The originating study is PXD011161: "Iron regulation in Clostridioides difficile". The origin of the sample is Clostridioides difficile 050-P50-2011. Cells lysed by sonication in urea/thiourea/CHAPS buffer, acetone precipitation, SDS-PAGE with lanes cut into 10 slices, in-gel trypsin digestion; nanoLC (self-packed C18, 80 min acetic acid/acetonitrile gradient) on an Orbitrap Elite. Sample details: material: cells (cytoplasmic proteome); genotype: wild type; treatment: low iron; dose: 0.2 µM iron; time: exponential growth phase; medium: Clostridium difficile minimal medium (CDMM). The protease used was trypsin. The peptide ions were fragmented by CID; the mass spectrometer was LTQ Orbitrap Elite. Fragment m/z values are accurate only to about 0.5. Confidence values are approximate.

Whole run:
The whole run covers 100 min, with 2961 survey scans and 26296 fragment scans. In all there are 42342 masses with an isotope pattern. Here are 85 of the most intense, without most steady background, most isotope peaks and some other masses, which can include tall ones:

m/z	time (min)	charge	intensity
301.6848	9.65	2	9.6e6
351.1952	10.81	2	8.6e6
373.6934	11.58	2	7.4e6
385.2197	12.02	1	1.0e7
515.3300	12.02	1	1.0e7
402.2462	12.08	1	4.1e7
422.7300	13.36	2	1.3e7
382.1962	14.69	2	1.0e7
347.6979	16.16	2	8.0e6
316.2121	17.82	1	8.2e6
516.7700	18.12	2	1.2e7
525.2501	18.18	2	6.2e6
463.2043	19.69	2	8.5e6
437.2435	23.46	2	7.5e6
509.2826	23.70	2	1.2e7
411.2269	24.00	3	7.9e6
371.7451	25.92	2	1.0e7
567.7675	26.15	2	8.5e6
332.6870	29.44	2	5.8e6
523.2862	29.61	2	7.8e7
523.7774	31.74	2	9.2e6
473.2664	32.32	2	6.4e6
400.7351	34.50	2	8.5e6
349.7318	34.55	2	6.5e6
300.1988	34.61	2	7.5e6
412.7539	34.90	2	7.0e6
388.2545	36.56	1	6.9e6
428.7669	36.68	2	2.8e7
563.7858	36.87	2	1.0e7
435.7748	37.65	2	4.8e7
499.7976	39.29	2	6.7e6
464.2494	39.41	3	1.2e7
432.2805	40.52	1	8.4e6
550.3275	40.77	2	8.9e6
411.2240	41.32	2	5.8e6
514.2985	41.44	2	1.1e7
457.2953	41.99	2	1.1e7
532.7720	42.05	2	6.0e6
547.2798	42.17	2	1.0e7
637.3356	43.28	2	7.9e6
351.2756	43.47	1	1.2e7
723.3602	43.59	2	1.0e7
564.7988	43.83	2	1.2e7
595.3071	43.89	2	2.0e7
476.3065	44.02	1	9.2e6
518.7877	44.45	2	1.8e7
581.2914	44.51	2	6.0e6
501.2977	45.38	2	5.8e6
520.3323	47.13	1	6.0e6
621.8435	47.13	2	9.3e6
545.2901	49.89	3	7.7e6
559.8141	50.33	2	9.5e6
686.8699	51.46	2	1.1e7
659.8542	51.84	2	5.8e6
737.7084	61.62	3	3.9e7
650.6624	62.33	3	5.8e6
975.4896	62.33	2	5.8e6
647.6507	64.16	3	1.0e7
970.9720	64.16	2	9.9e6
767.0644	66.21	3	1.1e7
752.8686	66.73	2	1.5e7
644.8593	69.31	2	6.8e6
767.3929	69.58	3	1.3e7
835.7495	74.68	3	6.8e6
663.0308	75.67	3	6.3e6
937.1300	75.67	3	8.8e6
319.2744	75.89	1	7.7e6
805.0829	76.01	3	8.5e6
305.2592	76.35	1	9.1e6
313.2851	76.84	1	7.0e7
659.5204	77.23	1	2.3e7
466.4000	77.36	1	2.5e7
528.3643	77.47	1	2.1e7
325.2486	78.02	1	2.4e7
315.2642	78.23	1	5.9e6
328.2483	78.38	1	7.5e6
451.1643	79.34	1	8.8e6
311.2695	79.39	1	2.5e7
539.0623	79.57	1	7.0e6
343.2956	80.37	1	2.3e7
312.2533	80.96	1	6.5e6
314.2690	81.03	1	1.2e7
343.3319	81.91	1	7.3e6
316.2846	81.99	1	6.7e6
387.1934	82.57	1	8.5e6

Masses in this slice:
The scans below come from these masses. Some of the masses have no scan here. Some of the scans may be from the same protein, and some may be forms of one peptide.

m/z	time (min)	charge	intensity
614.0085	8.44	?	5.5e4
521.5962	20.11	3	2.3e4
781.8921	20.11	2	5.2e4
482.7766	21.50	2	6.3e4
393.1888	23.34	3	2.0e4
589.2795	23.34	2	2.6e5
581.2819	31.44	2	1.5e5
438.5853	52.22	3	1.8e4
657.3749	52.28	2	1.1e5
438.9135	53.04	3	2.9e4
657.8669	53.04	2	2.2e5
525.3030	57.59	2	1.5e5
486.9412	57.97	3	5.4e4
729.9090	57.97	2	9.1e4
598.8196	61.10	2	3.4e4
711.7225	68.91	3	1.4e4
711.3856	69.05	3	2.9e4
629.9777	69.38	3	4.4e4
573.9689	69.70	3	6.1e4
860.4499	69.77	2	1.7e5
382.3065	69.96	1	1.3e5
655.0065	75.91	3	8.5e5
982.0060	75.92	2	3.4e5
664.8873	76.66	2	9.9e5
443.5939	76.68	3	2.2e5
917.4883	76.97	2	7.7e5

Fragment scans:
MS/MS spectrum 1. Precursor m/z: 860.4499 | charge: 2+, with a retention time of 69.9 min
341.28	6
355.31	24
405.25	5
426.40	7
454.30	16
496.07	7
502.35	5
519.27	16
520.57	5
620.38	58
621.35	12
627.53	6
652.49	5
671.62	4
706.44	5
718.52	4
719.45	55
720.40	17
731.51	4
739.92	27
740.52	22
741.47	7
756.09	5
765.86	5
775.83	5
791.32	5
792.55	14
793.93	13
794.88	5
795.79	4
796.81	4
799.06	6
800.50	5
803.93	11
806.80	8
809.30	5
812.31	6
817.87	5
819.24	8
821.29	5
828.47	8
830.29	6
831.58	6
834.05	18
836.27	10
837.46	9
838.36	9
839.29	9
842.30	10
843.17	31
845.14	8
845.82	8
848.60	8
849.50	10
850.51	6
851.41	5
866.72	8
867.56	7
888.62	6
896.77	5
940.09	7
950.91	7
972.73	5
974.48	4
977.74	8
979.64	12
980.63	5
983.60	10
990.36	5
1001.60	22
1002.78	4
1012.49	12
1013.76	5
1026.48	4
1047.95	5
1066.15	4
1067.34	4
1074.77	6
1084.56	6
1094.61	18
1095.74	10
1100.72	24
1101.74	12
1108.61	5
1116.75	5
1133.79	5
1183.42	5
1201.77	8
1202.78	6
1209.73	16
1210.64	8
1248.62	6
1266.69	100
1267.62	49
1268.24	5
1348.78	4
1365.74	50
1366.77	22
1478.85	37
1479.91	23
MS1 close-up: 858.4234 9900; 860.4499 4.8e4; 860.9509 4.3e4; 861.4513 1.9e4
Fragment ions: 355.31 b3, 405.25 y3, 426.40 a4, 454.30 b4, 502.35 y4-NH3, 519.27 y4, 620.38 y5, 621.35 y5 13C, 719.45 y6, 720.40 y6 13C, 739.92 y13++, 741.47 b7, 803.93 y14++, 849.50 y7-NH3, 850.51 y7-NH3 13C, 979.64 y8, 980.63 y8 13C, 983.60 b9-H2O, 1001.60 b9, 1002.78 b9 13C, 1094.61 y9, 1095.74 y9 13C, 1100.72 b10, 1101.74 b10 13C, 1201.77 b11, 1202.78 b11 13C, 1209.73 y10, 1210.64 y10 13C, 1248.62 y11-H2O, 1266.69 y11, 1267.62 y11 13C, 1348.78 y12-NH3, 1365.74 y12, 1366.77 y12 13C, 1478.85 y13, 1479.91 y13 13C
Rank 1: LQLVGDDLFVTNTER [0.99]

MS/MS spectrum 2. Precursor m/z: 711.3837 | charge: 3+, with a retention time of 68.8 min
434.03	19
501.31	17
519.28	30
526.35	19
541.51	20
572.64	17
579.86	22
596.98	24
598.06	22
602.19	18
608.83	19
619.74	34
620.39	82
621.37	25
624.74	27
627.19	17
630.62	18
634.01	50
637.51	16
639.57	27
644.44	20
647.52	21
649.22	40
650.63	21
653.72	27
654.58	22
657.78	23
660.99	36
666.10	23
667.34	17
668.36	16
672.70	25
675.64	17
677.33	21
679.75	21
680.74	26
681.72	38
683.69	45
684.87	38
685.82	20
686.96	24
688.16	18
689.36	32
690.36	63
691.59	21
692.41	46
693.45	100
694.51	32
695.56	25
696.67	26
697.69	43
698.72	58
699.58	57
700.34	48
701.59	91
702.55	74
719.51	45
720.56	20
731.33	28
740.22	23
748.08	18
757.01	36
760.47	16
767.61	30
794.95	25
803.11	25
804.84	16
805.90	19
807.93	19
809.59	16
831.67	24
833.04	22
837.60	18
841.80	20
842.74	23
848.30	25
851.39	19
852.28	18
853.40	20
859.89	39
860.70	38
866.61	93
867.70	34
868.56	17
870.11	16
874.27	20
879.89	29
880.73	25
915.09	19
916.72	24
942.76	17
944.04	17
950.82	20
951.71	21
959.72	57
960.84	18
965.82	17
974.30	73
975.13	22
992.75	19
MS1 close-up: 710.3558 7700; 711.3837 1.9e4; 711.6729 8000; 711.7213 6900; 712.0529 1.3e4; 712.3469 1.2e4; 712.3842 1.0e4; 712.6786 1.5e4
Compared with scan 1, the neutral mass is about 412.24 Da heavier. Shared peaks include scan 1's y4, y5, y6 and y13++. Shifted by that mass: scan 1's b3 to 767.61 (b7 here).
Fragment ions: 434.03 b8++ or y7++, 519.28 y4, 526.35 b5, 620.39 y5, 621.37 y5 13C, 634.01 y11++ or b12++, 683.69 y12++, 719.51 y6, 720.56 y6 13C, 740.22 y13++, 757.01 b14++, 767.61 b7, 866.61 y7 or b8, 915.09 b17++
Rank 1: LGNKLQLVGDDLFVTNTER [0.99]

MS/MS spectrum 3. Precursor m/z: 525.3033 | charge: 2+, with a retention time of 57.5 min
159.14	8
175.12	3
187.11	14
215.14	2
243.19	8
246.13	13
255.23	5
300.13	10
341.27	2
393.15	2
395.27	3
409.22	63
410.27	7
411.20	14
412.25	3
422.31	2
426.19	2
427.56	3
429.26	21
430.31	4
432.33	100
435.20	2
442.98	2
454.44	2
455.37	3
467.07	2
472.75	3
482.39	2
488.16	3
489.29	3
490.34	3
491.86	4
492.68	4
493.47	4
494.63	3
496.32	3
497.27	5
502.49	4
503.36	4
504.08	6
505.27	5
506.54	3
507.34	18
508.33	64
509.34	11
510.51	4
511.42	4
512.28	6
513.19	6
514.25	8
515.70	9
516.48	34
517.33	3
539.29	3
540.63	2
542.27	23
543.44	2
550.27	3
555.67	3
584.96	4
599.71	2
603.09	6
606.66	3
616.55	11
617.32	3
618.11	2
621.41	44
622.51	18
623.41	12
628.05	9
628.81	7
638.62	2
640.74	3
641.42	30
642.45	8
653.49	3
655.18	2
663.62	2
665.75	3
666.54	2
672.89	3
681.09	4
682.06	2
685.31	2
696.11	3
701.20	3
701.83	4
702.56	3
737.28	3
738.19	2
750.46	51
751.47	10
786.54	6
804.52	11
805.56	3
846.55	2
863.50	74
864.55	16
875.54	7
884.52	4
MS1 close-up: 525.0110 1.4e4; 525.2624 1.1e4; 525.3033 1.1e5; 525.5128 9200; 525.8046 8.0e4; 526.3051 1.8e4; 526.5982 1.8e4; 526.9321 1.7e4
Fragment ions: 159.14 a2, 175.12 y1, 187.11 b2, 246.13 y2, 300.13 b3, 409.22 y3, 410.27 y3 13C, 411.20 b4-H2O, 412.25 b4-H2O 13C, 429.26 b4, 430.31 b4 13C, 432.33 y7++, 508.33 y4, 509.34 y4 13C, 516.48 precursor-H2O++, 542.27 b5, 543.44 b5 13C, 621.41 y5, 622.51 y5 13C, 641.42 b6, 642.45 b6 13C, 750.46 y6, 751.47 y6 13C, 786.54 b7-H2O, 804.52 b7, 805.56 b7 13C, 863.50 y7, 864.55 y7 13C, 875.54 b8
Rank 1: SVIELVYAR [0.99]

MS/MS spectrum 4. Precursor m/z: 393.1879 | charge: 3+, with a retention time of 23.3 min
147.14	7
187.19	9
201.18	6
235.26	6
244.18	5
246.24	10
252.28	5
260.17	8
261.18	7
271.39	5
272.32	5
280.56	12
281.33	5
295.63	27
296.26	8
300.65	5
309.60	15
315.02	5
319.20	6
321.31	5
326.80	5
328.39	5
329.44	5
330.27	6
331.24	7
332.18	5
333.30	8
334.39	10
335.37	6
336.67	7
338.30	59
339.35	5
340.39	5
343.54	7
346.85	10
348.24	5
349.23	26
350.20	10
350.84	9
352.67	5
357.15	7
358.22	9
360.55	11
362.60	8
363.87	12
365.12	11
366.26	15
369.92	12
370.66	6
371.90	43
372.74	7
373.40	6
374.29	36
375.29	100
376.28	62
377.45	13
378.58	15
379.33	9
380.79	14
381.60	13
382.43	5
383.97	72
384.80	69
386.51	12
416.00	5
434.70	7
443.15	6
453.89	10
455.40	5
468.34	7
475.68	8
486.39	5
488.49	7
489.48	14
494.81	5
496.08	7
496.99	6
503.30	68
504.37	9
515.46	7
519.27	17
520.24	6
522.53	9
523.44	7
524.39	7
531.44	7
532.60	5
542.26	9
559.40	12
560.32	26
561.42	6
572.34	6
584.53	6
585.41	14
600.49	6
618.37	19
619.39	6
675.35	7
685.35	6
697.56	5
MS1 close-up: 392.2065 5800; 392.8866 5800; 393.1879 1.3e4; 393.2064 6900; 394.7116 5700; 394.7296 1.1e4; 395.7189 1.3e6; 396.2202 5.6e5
Fragment ions: 246.24 y2, 309.60 b5++, 338.30 b6++, 374.29 y3, 503.30 y4, 504.37 y4 13C, 519.27 b4, 520.24 b4 13C, 560.32 y5, 561.42 y5 13C, 618.37 b5, 619.39 b5 13C, 675.35 b6
Rank 1: IEEM[Oxidation]VGEQAR [0.99]

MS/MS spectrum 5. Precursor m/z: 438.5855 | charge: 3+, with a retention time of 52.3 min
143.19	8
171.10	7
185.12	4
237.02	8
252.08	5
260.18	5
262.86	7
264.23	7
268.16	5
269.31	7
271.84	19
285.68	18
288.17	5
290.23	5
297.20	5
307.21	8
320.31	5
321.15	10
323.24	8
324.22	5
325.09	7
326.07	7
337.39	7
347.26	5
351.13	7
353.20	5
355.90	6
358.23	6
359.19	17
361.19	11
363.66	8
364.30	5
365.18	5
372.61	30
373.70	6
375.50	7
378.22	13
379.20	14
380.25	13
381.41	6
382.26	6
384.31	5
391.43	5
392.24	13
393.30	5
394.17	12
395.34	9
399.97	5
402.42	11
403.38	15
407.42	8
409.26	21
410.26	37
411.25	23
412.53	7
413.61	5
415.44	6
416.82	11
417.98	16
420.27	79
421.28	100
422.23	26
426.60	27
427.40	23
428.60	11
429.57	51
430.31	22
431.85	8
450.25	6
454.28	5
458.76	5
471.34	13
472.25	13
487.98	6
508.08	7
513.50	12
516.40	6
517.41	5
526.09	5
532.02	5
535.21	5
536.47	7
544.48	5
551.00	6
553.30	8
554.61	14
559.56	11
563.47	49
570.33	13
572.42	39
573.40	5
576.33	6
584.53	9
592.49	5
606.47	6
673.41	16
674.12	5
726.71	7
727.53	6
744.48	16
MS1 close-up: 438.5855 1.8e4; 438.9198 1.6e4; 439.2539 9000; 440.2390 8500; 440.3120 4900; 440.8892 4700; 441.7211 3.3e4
Fragment ions: 143.19 a2, 171.10 b2, 285.68 b6++, 321.15 b7++, 359.19 y3, 372.61 y7++, 378.22 b8++, 471.34 b5, 472.25 y4, 563.47 y11-H2O++, 570.33 b6, 572.42 y11++, 584.53 b12++, 673.41 y6, 744.48 y7
Rank 1: GIENGVANSILVK [0.99]

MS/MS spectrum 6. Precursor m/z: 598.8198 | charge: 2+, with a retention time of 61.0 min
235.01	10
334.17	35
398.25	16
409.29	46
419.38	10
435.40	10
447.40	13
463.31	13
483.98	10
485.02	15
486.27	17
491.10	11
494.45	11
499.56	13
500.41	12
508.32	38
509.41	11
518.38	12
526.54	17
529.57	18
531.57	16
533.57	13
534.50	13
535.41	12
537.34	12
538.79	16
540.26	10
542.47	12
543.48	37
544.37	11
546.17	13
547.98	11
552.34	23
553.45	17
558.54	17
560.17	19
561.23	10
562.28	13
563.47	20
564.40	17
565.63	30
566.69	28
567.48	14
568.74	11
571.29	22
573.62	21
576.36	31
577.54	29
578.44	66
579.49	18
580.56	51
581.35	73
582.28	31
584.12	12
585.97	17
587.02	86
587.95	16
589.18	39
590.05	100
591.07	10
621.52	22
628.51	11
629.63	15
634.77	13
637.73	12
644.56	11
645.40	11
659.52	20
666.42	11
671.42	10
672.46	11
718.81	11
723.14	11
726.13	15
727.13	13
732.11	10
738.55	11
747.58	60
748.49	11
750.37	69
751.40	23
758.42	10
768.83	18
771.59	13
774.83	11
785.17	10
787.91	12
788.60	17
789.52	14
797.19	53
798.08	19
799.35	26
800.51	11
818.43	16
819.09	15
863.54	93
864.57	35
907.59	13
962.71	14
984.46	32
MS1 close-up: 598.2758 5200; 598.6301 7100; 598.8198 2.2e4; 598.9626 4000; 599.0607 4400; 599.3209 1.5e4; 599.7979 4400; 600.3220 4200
Against scan 3, this peptide measures about 147.03 Da heavier. The peaks in common include that scan's y3, y4, y6 and y7. Shifted by that mass: scan 3's b2 to 334.17 (b3 here), b4 to 576.36 (b5 here).
Fragment ions: 334.17 b3, 409.29 y3, 508.32 y4, 509.41 y4 13C, 576.36 b5, 590.05 precursor-H2O++, 671.42 b6-H2O, 750.37 y6, 751.40 y6 13C, 863.54 y7, 864.57 y7 13C
Rank 1: M[Oxidation]SVIELVYAR [0.98]

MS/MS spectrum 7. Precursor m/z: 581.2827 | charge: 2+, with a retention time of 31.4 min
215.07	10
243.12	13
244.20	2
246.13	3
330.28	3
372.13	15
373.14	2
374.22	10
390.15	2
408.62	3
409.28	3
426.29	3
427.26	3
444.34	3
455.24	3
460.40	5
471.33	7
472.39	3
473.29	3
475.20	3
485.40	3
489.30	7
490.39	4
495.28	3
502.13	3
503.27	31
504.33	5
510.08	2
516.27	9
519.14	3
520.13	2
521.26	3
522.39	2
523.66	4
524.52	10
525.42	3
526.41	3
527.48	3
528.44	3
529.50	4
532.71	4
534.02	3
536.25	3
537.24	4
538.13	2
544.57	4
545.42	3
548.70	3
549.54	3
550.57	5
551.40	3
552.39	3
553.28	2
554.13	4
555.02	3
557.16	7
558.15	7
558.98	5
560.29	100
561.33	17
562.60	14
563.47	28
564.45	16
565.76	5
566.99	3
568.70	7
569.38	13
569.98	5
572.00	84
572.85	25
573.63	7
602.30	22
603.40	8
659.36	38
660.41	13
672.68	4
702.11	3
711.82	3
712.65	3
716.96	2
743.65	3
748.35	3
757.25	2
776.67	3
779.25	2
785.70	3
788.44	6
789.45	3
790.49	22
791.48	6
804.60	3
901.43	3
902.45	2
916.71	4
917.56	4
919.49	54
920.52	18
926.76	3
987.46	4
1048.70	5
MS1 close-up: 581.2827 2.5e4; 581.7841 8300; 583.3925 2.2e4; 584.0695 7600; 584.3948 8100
Against scan 4, the neutral mass is about 15.99 Da lighter. Recurring here: scan 4's y2, y3 and y5. Shifted by that mass: that scan's b5 to 602.30.
Fragment ions: 215.07 a2, 243.12 b2, 246.13 y2, 372.13 b3, 373.14 b3 13C, 374.22 y3, 475.20 a4, 503.27 y4 or b4, 560.29 y5, 561.33 y5 13C, 572.00 precursor-H2O++, 602.30 b5, 603.40 b5 13C, 659.36 y6, 660.41 y6 13C, 788.44 b7, 789.45 b7 13C, 790.49 y7, 791.48 y7 13C, 901.43 y8-H2O, 919.49 y8, 920.52 y8 13C, 987.46 b9
Rank 1: IEEMVGEQAR [0.99]

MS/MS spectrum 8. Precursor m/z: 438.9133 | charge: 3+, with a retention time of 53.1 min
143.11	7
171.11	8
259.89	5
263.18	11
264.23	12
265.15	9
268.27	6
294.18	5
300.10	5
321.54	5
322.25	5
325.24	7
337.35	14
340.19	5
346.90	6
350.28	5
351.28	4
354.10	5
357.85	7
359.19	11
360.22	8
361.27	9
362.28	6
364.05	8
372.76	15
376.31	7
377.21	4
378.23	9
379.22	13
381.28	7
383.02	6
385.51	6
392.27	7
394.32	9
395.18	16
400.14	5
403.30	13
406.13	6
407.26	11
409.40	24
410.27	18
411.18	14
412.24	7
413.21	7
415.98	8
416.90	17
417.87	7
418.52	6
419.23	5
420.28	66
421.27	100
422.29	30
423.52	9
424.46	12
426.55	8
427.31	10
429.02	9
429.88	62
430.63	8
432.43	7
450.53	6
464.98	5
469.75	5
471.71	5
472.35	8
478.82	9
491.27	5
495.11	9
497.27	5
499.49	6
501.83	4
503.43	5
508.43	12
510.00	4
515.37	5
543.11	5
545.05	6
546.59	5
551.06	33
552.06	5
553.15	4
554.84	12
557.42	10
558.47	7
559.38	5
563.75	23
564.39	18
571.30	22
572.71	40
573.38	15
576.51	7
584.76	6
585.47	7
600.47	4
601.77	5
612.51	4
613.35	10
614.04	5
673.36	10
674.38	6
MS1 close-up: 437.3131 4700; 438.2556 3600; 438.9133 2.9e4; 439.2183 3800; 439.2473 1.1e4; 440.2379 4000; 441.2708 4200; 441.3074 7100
Against scan 5, the neutral mass is about 0.98 Da heavier. Shared peaks include that scan's b2, y3, y6, y7++ and y11++.
Fragment ions: 171.11 b2, 300.10 b3, 337.35 y6++, 359.19 y3, 372.76 y7++, 478.82 b10++, 508.43 y10++, 571.30 b6, 572.71 y11++, 673.36 y6, 674.38 y6 13C
Rank 1: GIEN[Deamidated]GVANSILVK [0.95]

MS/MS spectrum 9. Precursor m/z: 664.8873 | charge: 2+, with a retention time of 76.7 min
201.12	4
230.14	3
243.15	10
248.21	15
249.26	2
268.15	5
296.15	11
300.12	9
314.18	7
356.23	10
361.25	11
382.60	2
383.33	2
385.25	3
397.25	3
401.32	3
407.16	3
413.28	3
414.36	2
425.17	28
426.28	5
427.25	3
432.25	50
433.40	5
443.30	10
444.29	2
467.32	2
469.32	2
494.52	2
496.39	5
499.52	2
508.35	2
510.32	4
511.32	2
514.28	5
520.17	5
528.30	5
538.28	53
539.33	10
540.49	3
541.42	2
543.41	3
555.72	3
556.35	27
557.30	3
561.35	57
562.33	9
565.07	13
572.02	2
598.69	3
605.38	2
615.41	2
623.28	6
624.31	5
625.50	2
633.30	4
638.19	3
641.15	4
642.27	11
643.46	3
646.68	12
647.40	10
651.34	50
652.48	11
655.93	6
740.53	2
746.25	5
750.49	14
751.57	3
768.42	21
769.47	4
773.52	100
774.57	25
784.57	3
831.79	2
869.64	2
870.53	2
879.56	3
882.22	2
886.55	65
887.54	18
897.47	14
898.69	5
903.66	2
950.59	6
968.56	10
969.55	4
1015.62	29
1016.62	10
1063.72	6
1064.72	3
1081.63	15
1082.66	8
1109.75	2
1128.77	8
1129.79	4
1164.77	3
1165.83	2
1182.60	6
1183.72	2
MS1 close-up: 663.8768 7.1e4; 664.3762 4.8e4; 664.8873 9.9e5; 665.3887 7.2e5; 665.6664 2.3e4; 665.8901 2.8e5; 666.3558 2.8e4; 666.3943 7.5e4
Fragment ions: 201.12 b2, 230.14 y2-H2O, 248.21 y2, 296.15 b3-H2O, 314.18 b3, 361.25 y3, 425.17 b4-H2O, 426.28 b4-H2O 13C, 432.25 y4, 433.40 y4 13C, 443.30 b4, 444.29 b4 13C, 508.35 y9++, 528.30 a5, 538.28 b5-H2O, 539.33 b5-H2O 13C, 543.41 y5-H2O, 556.35 b5, 557.30 b5 13C, 561.35 y5, 562.33 y5 13C, 565.07 y10++, 651.34 b6-H2O, 652.48 b6-H2O 13C, 655.93 precursor-H2O++, 750.49 b7-H2O, 751.57 b7-H2O 13C, 768.42 b7, 769.47 b7 13C, 773.52 y7, 774.57 y7 13C, 879.56 b8-H2O, 886.55 y8, 887.54 y8 13C, 897.47 b8, 950.59 b9-H2O, 968.56 b9, 969.55 b9 13C, 1015.62 y9, 1016.62 y9 13C, 1081.63 b10, 1082.66 b10 13C, 1128.77 y10, 1129.79 y10 13C, 1164.77 b11-H2O, 1165.83 b11-H2O 13C, 1182.60 b11, 1183.72 b11 13C
Rank 1: EALELIVEAITK [0.99]

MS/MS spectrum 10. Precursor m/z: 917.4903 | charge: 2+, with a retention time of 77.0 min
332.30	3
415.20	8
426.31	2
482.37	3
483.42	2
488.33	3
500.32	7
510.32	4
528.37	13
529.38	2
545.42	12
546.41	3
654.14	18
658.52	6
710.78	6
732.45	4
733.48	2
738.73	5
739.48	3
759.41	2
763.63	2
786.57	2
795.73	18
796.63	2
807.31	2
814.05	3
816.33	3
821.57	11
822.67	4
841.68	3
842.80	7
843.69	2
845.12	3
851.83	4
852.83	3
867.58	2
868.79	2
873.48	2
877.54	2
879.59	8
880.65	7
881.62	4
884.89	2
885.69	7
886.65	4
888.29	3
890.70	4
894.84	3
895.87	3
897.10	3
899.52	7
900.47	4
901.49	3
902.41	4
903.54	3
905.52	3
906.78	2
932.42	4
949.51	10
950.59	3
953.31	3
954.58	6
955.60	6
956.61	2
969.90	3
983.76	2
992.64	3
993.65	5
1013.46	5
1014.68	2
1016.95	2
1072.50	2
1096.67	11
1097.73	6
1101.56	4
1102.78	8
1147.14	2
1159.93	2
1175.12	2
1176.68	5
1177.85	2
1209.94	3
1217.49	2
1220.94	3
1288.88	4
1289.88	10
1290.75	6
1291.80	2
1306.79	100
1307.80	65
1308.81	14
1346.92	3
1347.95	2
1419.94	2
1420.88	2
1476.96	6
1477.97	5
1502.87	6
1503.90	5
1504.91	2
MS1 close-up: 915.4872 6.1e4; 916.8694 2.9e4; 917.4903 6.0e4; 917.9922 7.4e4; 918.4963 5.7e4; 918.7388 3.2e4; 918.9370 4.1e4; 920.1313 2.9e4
Fragment ions: 332.30 y3, 415.20 b4, 488.33 y5, 500.32 a5, 510.32 b5-H2O, 528.37 b5, 529.38 b5 13C, 545.42 y6, 546.41 y6 13C, 654.14 y12++, 658.52 y7, 795.73 y15++, 821.57 y8, 822.67 y8 13C, 867.58 b8-H2O, 885.69 b8, 886.65 b8 13C, 949.51 y9, 950.59 y9 13C, 1096.67 y10, 1097.73 y10 13C, 1176.68 b10, 1177.85 b10 13C, 1289.88 b11 or y12-NH3, 1306.79 y12, 1307.80 y12 13C, 1346.92 b12, 1347.95 b12 13C, 1419.94 y13, 1420.88 y13 13C, 1476.96 y14, 1477.97 y14 13C, 1502.87 b14, 1503.90 b14 13C
Rank 1: DEIGLPLFQYLGGVNAK [0.99]

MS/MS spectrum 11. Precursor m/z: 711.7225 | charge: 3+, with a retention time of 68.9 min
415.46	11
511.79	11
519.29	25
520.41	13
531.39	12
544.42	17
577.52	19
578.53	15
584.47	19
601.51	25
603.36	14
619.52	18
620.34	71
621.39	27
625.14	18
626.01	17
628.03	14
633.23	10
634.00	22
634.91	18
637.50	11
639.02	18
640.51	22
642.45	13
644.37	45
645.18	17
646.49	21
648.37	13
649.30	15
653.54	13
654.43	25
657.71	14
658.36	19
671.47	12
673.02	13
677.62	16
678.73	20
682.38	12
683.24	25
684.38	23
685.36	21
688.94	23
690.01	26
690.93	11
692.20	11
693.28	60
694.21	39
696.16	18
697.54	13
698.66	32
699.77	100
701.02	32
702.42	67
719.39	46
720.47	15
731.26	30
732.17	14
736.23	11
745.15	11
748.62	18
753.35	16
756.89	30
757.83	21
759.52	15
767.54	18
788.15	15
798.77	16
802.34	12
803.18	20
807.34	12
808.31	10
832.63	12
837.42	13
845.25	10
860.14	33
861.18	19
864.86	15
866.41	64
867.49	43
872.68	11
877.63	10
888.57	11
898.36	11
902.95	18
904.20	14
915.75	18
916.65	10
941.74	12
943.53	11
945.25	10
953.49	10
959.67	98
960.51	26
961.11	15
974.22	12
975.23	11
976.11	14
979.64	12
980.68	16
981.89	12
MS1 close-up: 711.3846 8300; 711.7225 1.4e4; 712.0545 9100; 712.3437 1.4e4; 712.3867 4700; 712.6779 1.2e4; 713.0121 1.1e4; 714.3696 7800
Fragment ions: 519.29 y4, 577.52 b11++, 620.34 y5, 621.39 y5 13C, 634.00 y11++ or b12++, 654.43 b6, 719.39 y6, 720.47 y6 13C, 767.54 b7, 866.41 y7, 867.49 y7 13C, 979.64 y8 or b18++
Rank 1: LGNKLQLVGDDLFVTNTER isolated at M+1 [0.90]

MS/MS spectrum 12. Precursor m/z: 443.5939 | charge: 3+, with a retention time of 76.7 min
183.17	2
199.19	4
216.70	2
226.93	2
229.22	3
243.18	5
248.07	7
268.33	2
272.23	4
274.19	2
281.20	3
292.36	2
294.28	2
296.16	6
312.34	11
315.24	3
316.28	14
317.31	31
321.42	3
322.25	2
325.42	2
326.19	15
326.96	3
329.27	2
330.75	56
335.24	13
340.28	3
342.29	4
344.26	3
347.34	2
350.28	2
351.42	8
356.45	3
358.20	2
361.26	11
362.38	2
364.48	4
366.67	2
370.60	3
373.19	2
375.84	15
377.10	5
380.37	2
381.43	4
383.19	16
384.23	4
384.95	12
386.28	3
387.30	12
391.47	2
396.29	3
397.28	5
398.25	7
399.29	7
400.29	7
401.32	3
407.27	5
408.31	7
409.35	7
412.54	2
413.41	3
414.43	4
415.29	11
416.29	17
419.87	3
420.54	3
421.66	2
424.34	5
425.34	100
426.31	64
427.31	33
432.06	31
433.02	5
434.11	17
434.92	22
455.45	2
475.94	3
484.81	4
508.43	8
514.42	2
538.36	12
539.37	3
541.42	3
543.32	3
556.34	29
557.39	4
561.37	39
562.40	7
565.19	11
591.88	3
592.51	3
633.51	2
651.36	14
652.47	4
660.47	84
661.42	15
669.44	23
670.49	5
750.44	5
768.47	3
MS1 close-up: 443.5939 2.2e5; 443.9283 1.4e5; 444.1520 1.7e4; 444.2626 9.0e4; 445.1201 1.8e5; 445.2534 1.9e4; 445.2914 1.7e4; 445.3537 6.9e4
The same neutral mass as scan 9, in a different charge state and at about the same time. Shared peaks include that scan's b5, b7, y3, y5, y9++ and y10++.
Fragment ions: 326.19 b6-H2O++, 330.75 y6++, 335.24 b6++, 361.26 y3, 362.38 y3 13C, 375.84 b7-H2O++, 384.95 b7++, 387.30 y7++, 415.29 y4-NH3 or a4, 434.92 y8-H2O++, 508.43 y9++, 538.36 b5-H2O, 539.37 b5-H2O 13C, 556.34 b5, 557.39 b5 13C, 561.37 y5, 562.40 y5 13C, 565.19 y10++, 651.36 b6-H2O, 652.47 b6-H2O 13C, 660.47 y6, 661.42 y6 13C, 669.44 b6, 670.49 b6 13C, 768.47 b7
Rank 1: EALELIVEAITK [0.99]

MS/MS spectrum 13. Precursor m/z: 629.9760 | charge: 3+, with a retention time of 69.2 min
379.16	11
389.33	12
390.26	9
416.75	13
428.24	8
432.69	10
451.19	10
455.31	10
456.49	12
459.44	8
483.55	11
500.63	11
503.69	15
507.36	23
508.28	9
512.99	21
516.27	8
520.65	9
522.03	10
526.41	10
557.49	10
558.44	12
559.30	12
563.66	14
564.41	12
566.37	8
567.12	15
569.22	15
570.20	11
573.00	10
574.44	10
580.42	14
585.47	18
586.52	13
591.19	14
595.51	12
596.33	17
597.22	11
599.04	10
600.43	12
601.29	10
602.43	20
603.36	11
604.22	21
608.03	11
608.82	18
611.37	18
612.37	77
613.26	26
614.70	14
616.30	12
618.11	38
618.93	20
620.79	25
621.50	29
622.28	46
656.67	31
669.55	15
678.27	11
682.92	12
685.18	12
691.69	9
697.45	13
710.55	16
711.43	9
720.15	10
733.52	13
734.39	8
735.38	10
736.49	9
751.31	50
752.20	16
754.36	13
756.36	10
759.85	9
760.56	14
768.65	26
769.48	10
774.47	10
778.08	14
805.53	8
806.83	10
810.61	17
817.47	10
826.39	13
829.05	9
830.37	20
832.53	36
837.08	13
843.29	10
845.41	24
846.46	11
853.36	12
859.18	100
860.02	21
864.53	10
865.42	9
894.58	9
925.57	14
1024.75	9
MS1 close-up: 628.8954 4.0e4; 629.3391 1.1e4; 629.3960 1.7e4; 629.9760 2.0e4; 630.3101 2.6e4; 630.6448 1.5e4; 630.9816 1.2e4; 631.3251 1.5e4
Fragment ions: 379.16 y3, 507.36 y5, 508.28 y5 13C, 512.99 b10++, 596.33 y11++, 622.28 y6, 697.45 b7, 710.55 y13++, 751.31 y7, 752.20 y7 13C, 759.85 y14++, 810.61 y15++, 826.39 b8, 829.05 b16++, 859.18 y16++, 864.53 y8, 925.57 b9
Rank 1: GNPTVEVEVVLEDGAM[Oxidation]GR [0.99]

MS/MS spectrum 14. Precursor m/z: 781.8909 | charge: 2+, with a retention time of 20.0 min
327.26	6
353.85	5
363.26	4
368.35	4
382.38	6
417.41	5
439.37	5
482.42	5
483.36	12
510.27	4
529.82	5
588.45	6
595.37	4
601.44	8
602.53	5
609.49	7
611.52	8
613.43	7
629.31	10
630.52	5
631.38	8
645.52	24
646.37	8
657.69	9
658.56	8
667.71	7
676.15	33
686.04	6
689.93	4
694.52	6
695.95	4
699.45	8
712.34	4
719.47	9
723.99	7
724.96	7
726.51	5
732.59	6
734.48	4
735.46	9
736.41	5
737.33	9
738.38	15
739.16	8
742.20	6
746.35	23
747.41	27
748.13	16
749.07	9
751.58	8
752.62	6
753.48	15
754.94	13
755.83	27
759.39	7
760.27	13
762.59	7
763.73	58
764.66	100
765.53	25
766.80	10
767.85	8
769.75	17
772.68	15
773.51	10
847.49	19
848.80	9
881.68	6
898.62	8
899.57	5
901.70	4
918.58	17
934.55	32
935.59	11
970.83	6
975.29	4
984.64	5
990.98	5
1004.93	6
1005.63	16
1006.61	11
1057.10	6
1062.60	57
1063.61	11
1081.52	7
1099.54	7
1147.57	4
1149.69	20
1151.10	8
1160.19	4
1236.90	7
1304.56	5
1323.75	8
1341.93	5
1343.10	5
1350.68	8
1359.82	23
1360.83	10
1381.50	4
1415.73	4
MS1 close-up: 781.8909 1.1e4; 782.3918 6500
Fragment ions: 327.26 b3, 417.41 y4, 483.36 b5-H2O, 588.45 y6, 601.44 a7, 611.52 b7-H2O, 629.31 b7, 645.52 y7, 646.37 y7 13C, 676.15 y15++, 699.45 b8-NH3, 746.35 y8, 847.49 y9, 918.58 b10, 934.55 y10, 935.59 y10 13C, 1005.63 y11, 1006.61 y11 13C, 1062.60 y12, 1063.61 y12 13C, 1149.69 y13, 1350.68 y15, 1359.82 b15, 1360.83 b15 13C
Rank 1: VINSSGASTTGGNNVGK [0.99]

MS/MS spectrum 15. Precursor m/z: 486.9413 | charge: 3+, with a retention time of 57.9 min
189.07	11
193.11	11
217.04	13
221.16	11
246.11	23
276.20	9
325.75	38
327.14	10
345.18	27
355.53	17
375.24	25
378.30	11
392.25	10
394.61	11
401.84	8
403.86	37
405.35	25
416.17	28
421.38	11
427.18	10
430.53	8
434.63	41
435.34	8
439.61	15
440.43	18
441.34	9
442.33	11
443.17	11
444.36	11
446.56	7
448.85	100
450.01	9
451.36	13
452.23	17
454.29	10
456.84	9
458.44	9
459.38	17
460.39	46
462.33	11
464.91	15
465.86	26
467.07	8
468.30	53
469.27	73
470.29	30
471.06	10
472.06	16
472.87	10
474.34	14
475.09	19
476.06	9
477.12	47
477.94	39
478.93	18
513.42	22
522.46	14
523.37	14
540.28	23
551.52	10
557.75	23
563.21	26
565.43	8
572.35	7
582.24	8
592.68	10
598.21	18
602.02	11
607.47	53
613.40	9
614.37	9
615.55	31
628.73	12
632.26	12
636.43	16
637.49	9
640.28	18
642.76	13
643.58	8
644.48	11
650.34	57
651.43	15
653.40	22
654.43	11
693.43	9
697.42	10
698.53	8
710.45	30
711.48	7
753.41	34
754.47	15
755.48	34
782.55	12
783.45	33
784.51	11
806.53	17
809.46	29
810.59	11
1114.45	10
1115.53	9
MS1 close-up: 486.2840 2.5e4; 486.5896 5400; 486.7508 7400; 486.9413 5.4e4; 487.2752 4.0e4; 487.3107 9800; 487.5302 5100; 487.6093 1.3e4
Fragment ions: 246.11 y2, 325.75 y6++, 327.14 b7++ or y3-H2O, 345.18 y3, 375.24 y7++, 403.86 y8++, 405.35 b9++, 416.17 y4, 427.18 b5, 448.85 b10++, 460.39 y9++, 522.46 b11++, 540.28 b6, 557.75 b12++, 563.21 y5, 607.47 b13++, 632.26 y6-H2O, 642.76 b14++, 650.34 y6, 651.43 y6 13C, 653.40 b7, 654.43 b7 13C, 710.45 b8, 711.48 b8 13C, 809.46 b9, 810.59 b9 13C
Rank 1: LGANAILGVSM[Oxidation]AVAR [0.98]

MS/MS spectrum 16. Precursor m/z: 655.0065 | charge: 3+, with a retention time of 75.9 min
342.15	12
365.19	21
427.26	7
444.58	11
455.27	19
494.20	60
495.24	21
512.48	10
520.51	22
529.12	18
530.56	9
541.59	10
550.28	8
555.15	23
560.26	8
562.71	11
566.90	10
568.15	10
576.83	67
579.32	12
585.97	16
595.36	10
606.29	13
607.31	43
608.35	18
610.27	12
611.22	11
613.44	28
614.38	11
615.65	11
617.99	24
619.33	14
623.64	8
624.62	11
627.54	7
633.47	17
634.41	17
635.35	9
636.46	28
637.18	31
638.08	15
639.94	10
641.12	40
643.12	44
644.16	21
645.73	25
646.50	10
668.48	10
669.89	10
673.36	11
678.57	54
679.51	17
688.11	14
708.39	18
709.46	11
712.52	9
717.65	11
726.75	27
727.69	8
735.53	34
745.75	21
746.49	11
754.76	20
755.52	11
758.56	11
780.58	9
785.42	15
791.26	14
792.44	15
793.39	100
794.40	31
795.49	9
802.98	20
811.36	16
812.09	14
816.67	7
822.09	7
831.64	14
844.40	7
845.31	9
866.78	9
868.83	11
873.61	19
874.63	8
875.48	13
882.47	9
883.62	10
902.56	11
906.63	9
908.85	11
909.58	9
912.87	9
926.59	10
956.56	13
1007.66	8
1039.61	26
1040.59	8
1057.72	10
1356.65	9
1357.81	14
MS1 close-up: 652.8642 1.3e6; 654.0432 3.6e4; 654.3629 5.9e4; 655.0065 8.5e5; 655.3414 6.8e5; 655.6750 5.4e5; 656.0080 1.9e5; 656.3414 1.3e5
Fragment ions: 342.15 b3, 365.19 y3, 427.26 a4, 455.27 b4, 494.20 y4, 576.83 b11-H2O++, 585.97 b11++, 595.36 b6-H2O, 607.31 y5, 608.35 y5 13C, 613.44 b6, 614.38 b6 13C, 619.33 y11++, 643.12 b12++, 678.57 b13++ or y6, 708.39 b7-H2O, 709.46 b7-H2O 13C, 735.53 b14++, 793.39 y7, 794.40 y7 13C, 811.36 y15++, 873.61 b16++, 875.48 y16++, 956.56 b9, 1039.61 b10-H2O, 1356.65 b13
Rank 1: VNQIGTITETLDAIEM[Oxidation]AK [0.99]

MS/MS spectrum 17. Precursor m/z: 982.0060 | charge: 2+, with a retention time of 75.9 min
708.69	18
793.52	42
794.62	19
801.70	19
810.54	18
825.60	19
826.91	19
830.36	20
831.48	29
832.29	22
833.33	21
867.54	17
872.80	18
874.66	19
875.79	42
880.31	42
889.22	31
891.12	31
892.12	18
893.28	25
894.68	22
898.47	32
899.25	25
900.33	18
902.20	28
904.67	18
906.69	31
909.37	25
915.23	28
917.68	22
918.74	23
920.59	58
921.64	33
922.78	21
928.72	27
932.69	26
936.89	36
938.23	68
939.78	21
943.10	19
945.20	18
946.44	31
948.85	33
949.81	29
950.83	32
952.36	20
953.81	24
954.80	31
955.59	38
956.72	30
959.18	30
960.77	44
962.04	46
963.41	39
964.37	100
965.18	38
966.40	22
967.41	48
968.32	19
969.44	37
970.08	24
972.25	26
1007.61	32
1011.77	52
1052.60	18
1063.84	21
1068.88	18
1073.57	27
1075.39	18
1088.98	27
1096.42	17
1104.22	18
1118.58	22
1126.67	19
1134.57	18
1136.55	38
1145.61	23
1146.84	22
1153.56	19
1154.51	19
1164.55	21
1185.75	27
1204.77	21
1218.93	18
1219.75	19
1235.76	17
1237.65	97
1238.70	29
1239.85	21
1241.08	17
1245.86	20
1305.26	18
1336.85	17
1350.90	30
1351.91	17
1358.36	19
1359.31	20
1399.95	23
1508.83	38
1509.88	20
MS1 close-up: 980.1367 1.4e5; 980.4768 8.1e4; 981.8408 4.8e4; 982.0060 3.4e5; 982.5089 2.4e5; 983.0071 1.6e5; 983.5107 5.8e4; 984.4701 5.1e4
Fragment ions: 793.52 y7, 794.62 y7 13C, 810.54 b8-NH3, 875.79 y16++, 932.69 y17++, 1007.61 y9, 1118.58 y10-H2O, 1136.55 y10, 1237.65 y11, 1238.70 y11 13C, 1350.90 y12, 1351.91 y12 13C, 1508.83 y14, 1509.88 y14 13C
Rank 1: VNQIGTITETLDAIEM[Oxidation]AK [0.99]

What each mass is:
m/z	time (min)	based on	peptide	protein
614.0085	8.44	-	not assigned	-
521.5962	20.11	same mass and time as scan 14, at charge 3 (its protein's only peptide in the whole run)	VINSSGASTTGGNNVGK	fryC (rests on one peptide)
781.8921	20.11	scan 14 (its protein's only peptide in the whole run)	VINSSGASTTGGNNVGK	fryC (rests on one peptide)
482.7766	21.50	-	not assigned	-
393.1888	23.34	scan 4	IEEM[Oxidation]VGEQAR	eno
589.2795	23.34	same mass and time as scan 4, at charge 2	IEEM[Oxidation]VGEQAR	eno
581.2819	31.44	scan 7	IEEMVGEQAR	eno
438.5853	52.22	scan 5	GIENGVANSILVK	eno
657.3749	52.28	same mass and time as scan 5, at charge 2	GIENGVANSILVK	eno
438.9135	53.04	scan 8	GIEN[Deamidated]GVANSILVK	eno
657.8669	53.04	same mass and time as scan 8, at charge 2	GIEN[Deamidated]GVANSILVK	eno
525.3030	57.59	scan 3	SVIELVYAR	eno
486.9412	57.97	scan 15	LGANAILGVSM[Oxidation]AVAR	eno
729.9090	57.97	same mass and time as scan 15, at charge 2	LGANAILGVSM[Oxidation]AVAR	eno
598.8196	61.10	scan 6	M[Oxidation]SVIELVYAR	eno
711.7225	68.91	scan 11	LGNKLQLVGDDLFVTNTER isolated at M+1	eno
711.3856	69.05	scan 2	LGNKLQLVGDDLFVTNTER	eno
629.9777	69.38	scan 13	GNPTVEVEVVLEDGAM[Oxidation]GR	eno
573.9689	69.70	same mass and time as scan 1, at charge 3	LQLVGDDLFVTNTER	eno
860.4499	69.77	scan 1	LQLVGDDLFVTNTER	eno
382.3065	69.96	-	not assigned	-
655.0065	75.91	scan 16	VNQIGTITETLDAIEM[Oxidation]AK	eno
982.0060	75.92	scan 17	VNQIGTITETLDAIEM[Oxidation]AK	eno
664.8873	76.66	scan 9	EALELIVEAITK	eno
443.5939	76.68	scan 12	EALELIVEAITK	eno
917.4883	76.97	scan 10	DEIGLPLFQYLGGVNAK	eno

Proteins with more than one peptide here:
- Scans 1, 2, 3, 4, 5, 6, 7, 8, 9, 10, 11, 12, 13, 15, 16 and 17: 11 peptides of Enolase (eno, Q181T5). These scans cover residues 1-10, 17-34, 106-120, 124-140, 217-228, 305-323, 327-357 and 409-418 of its 430 residues.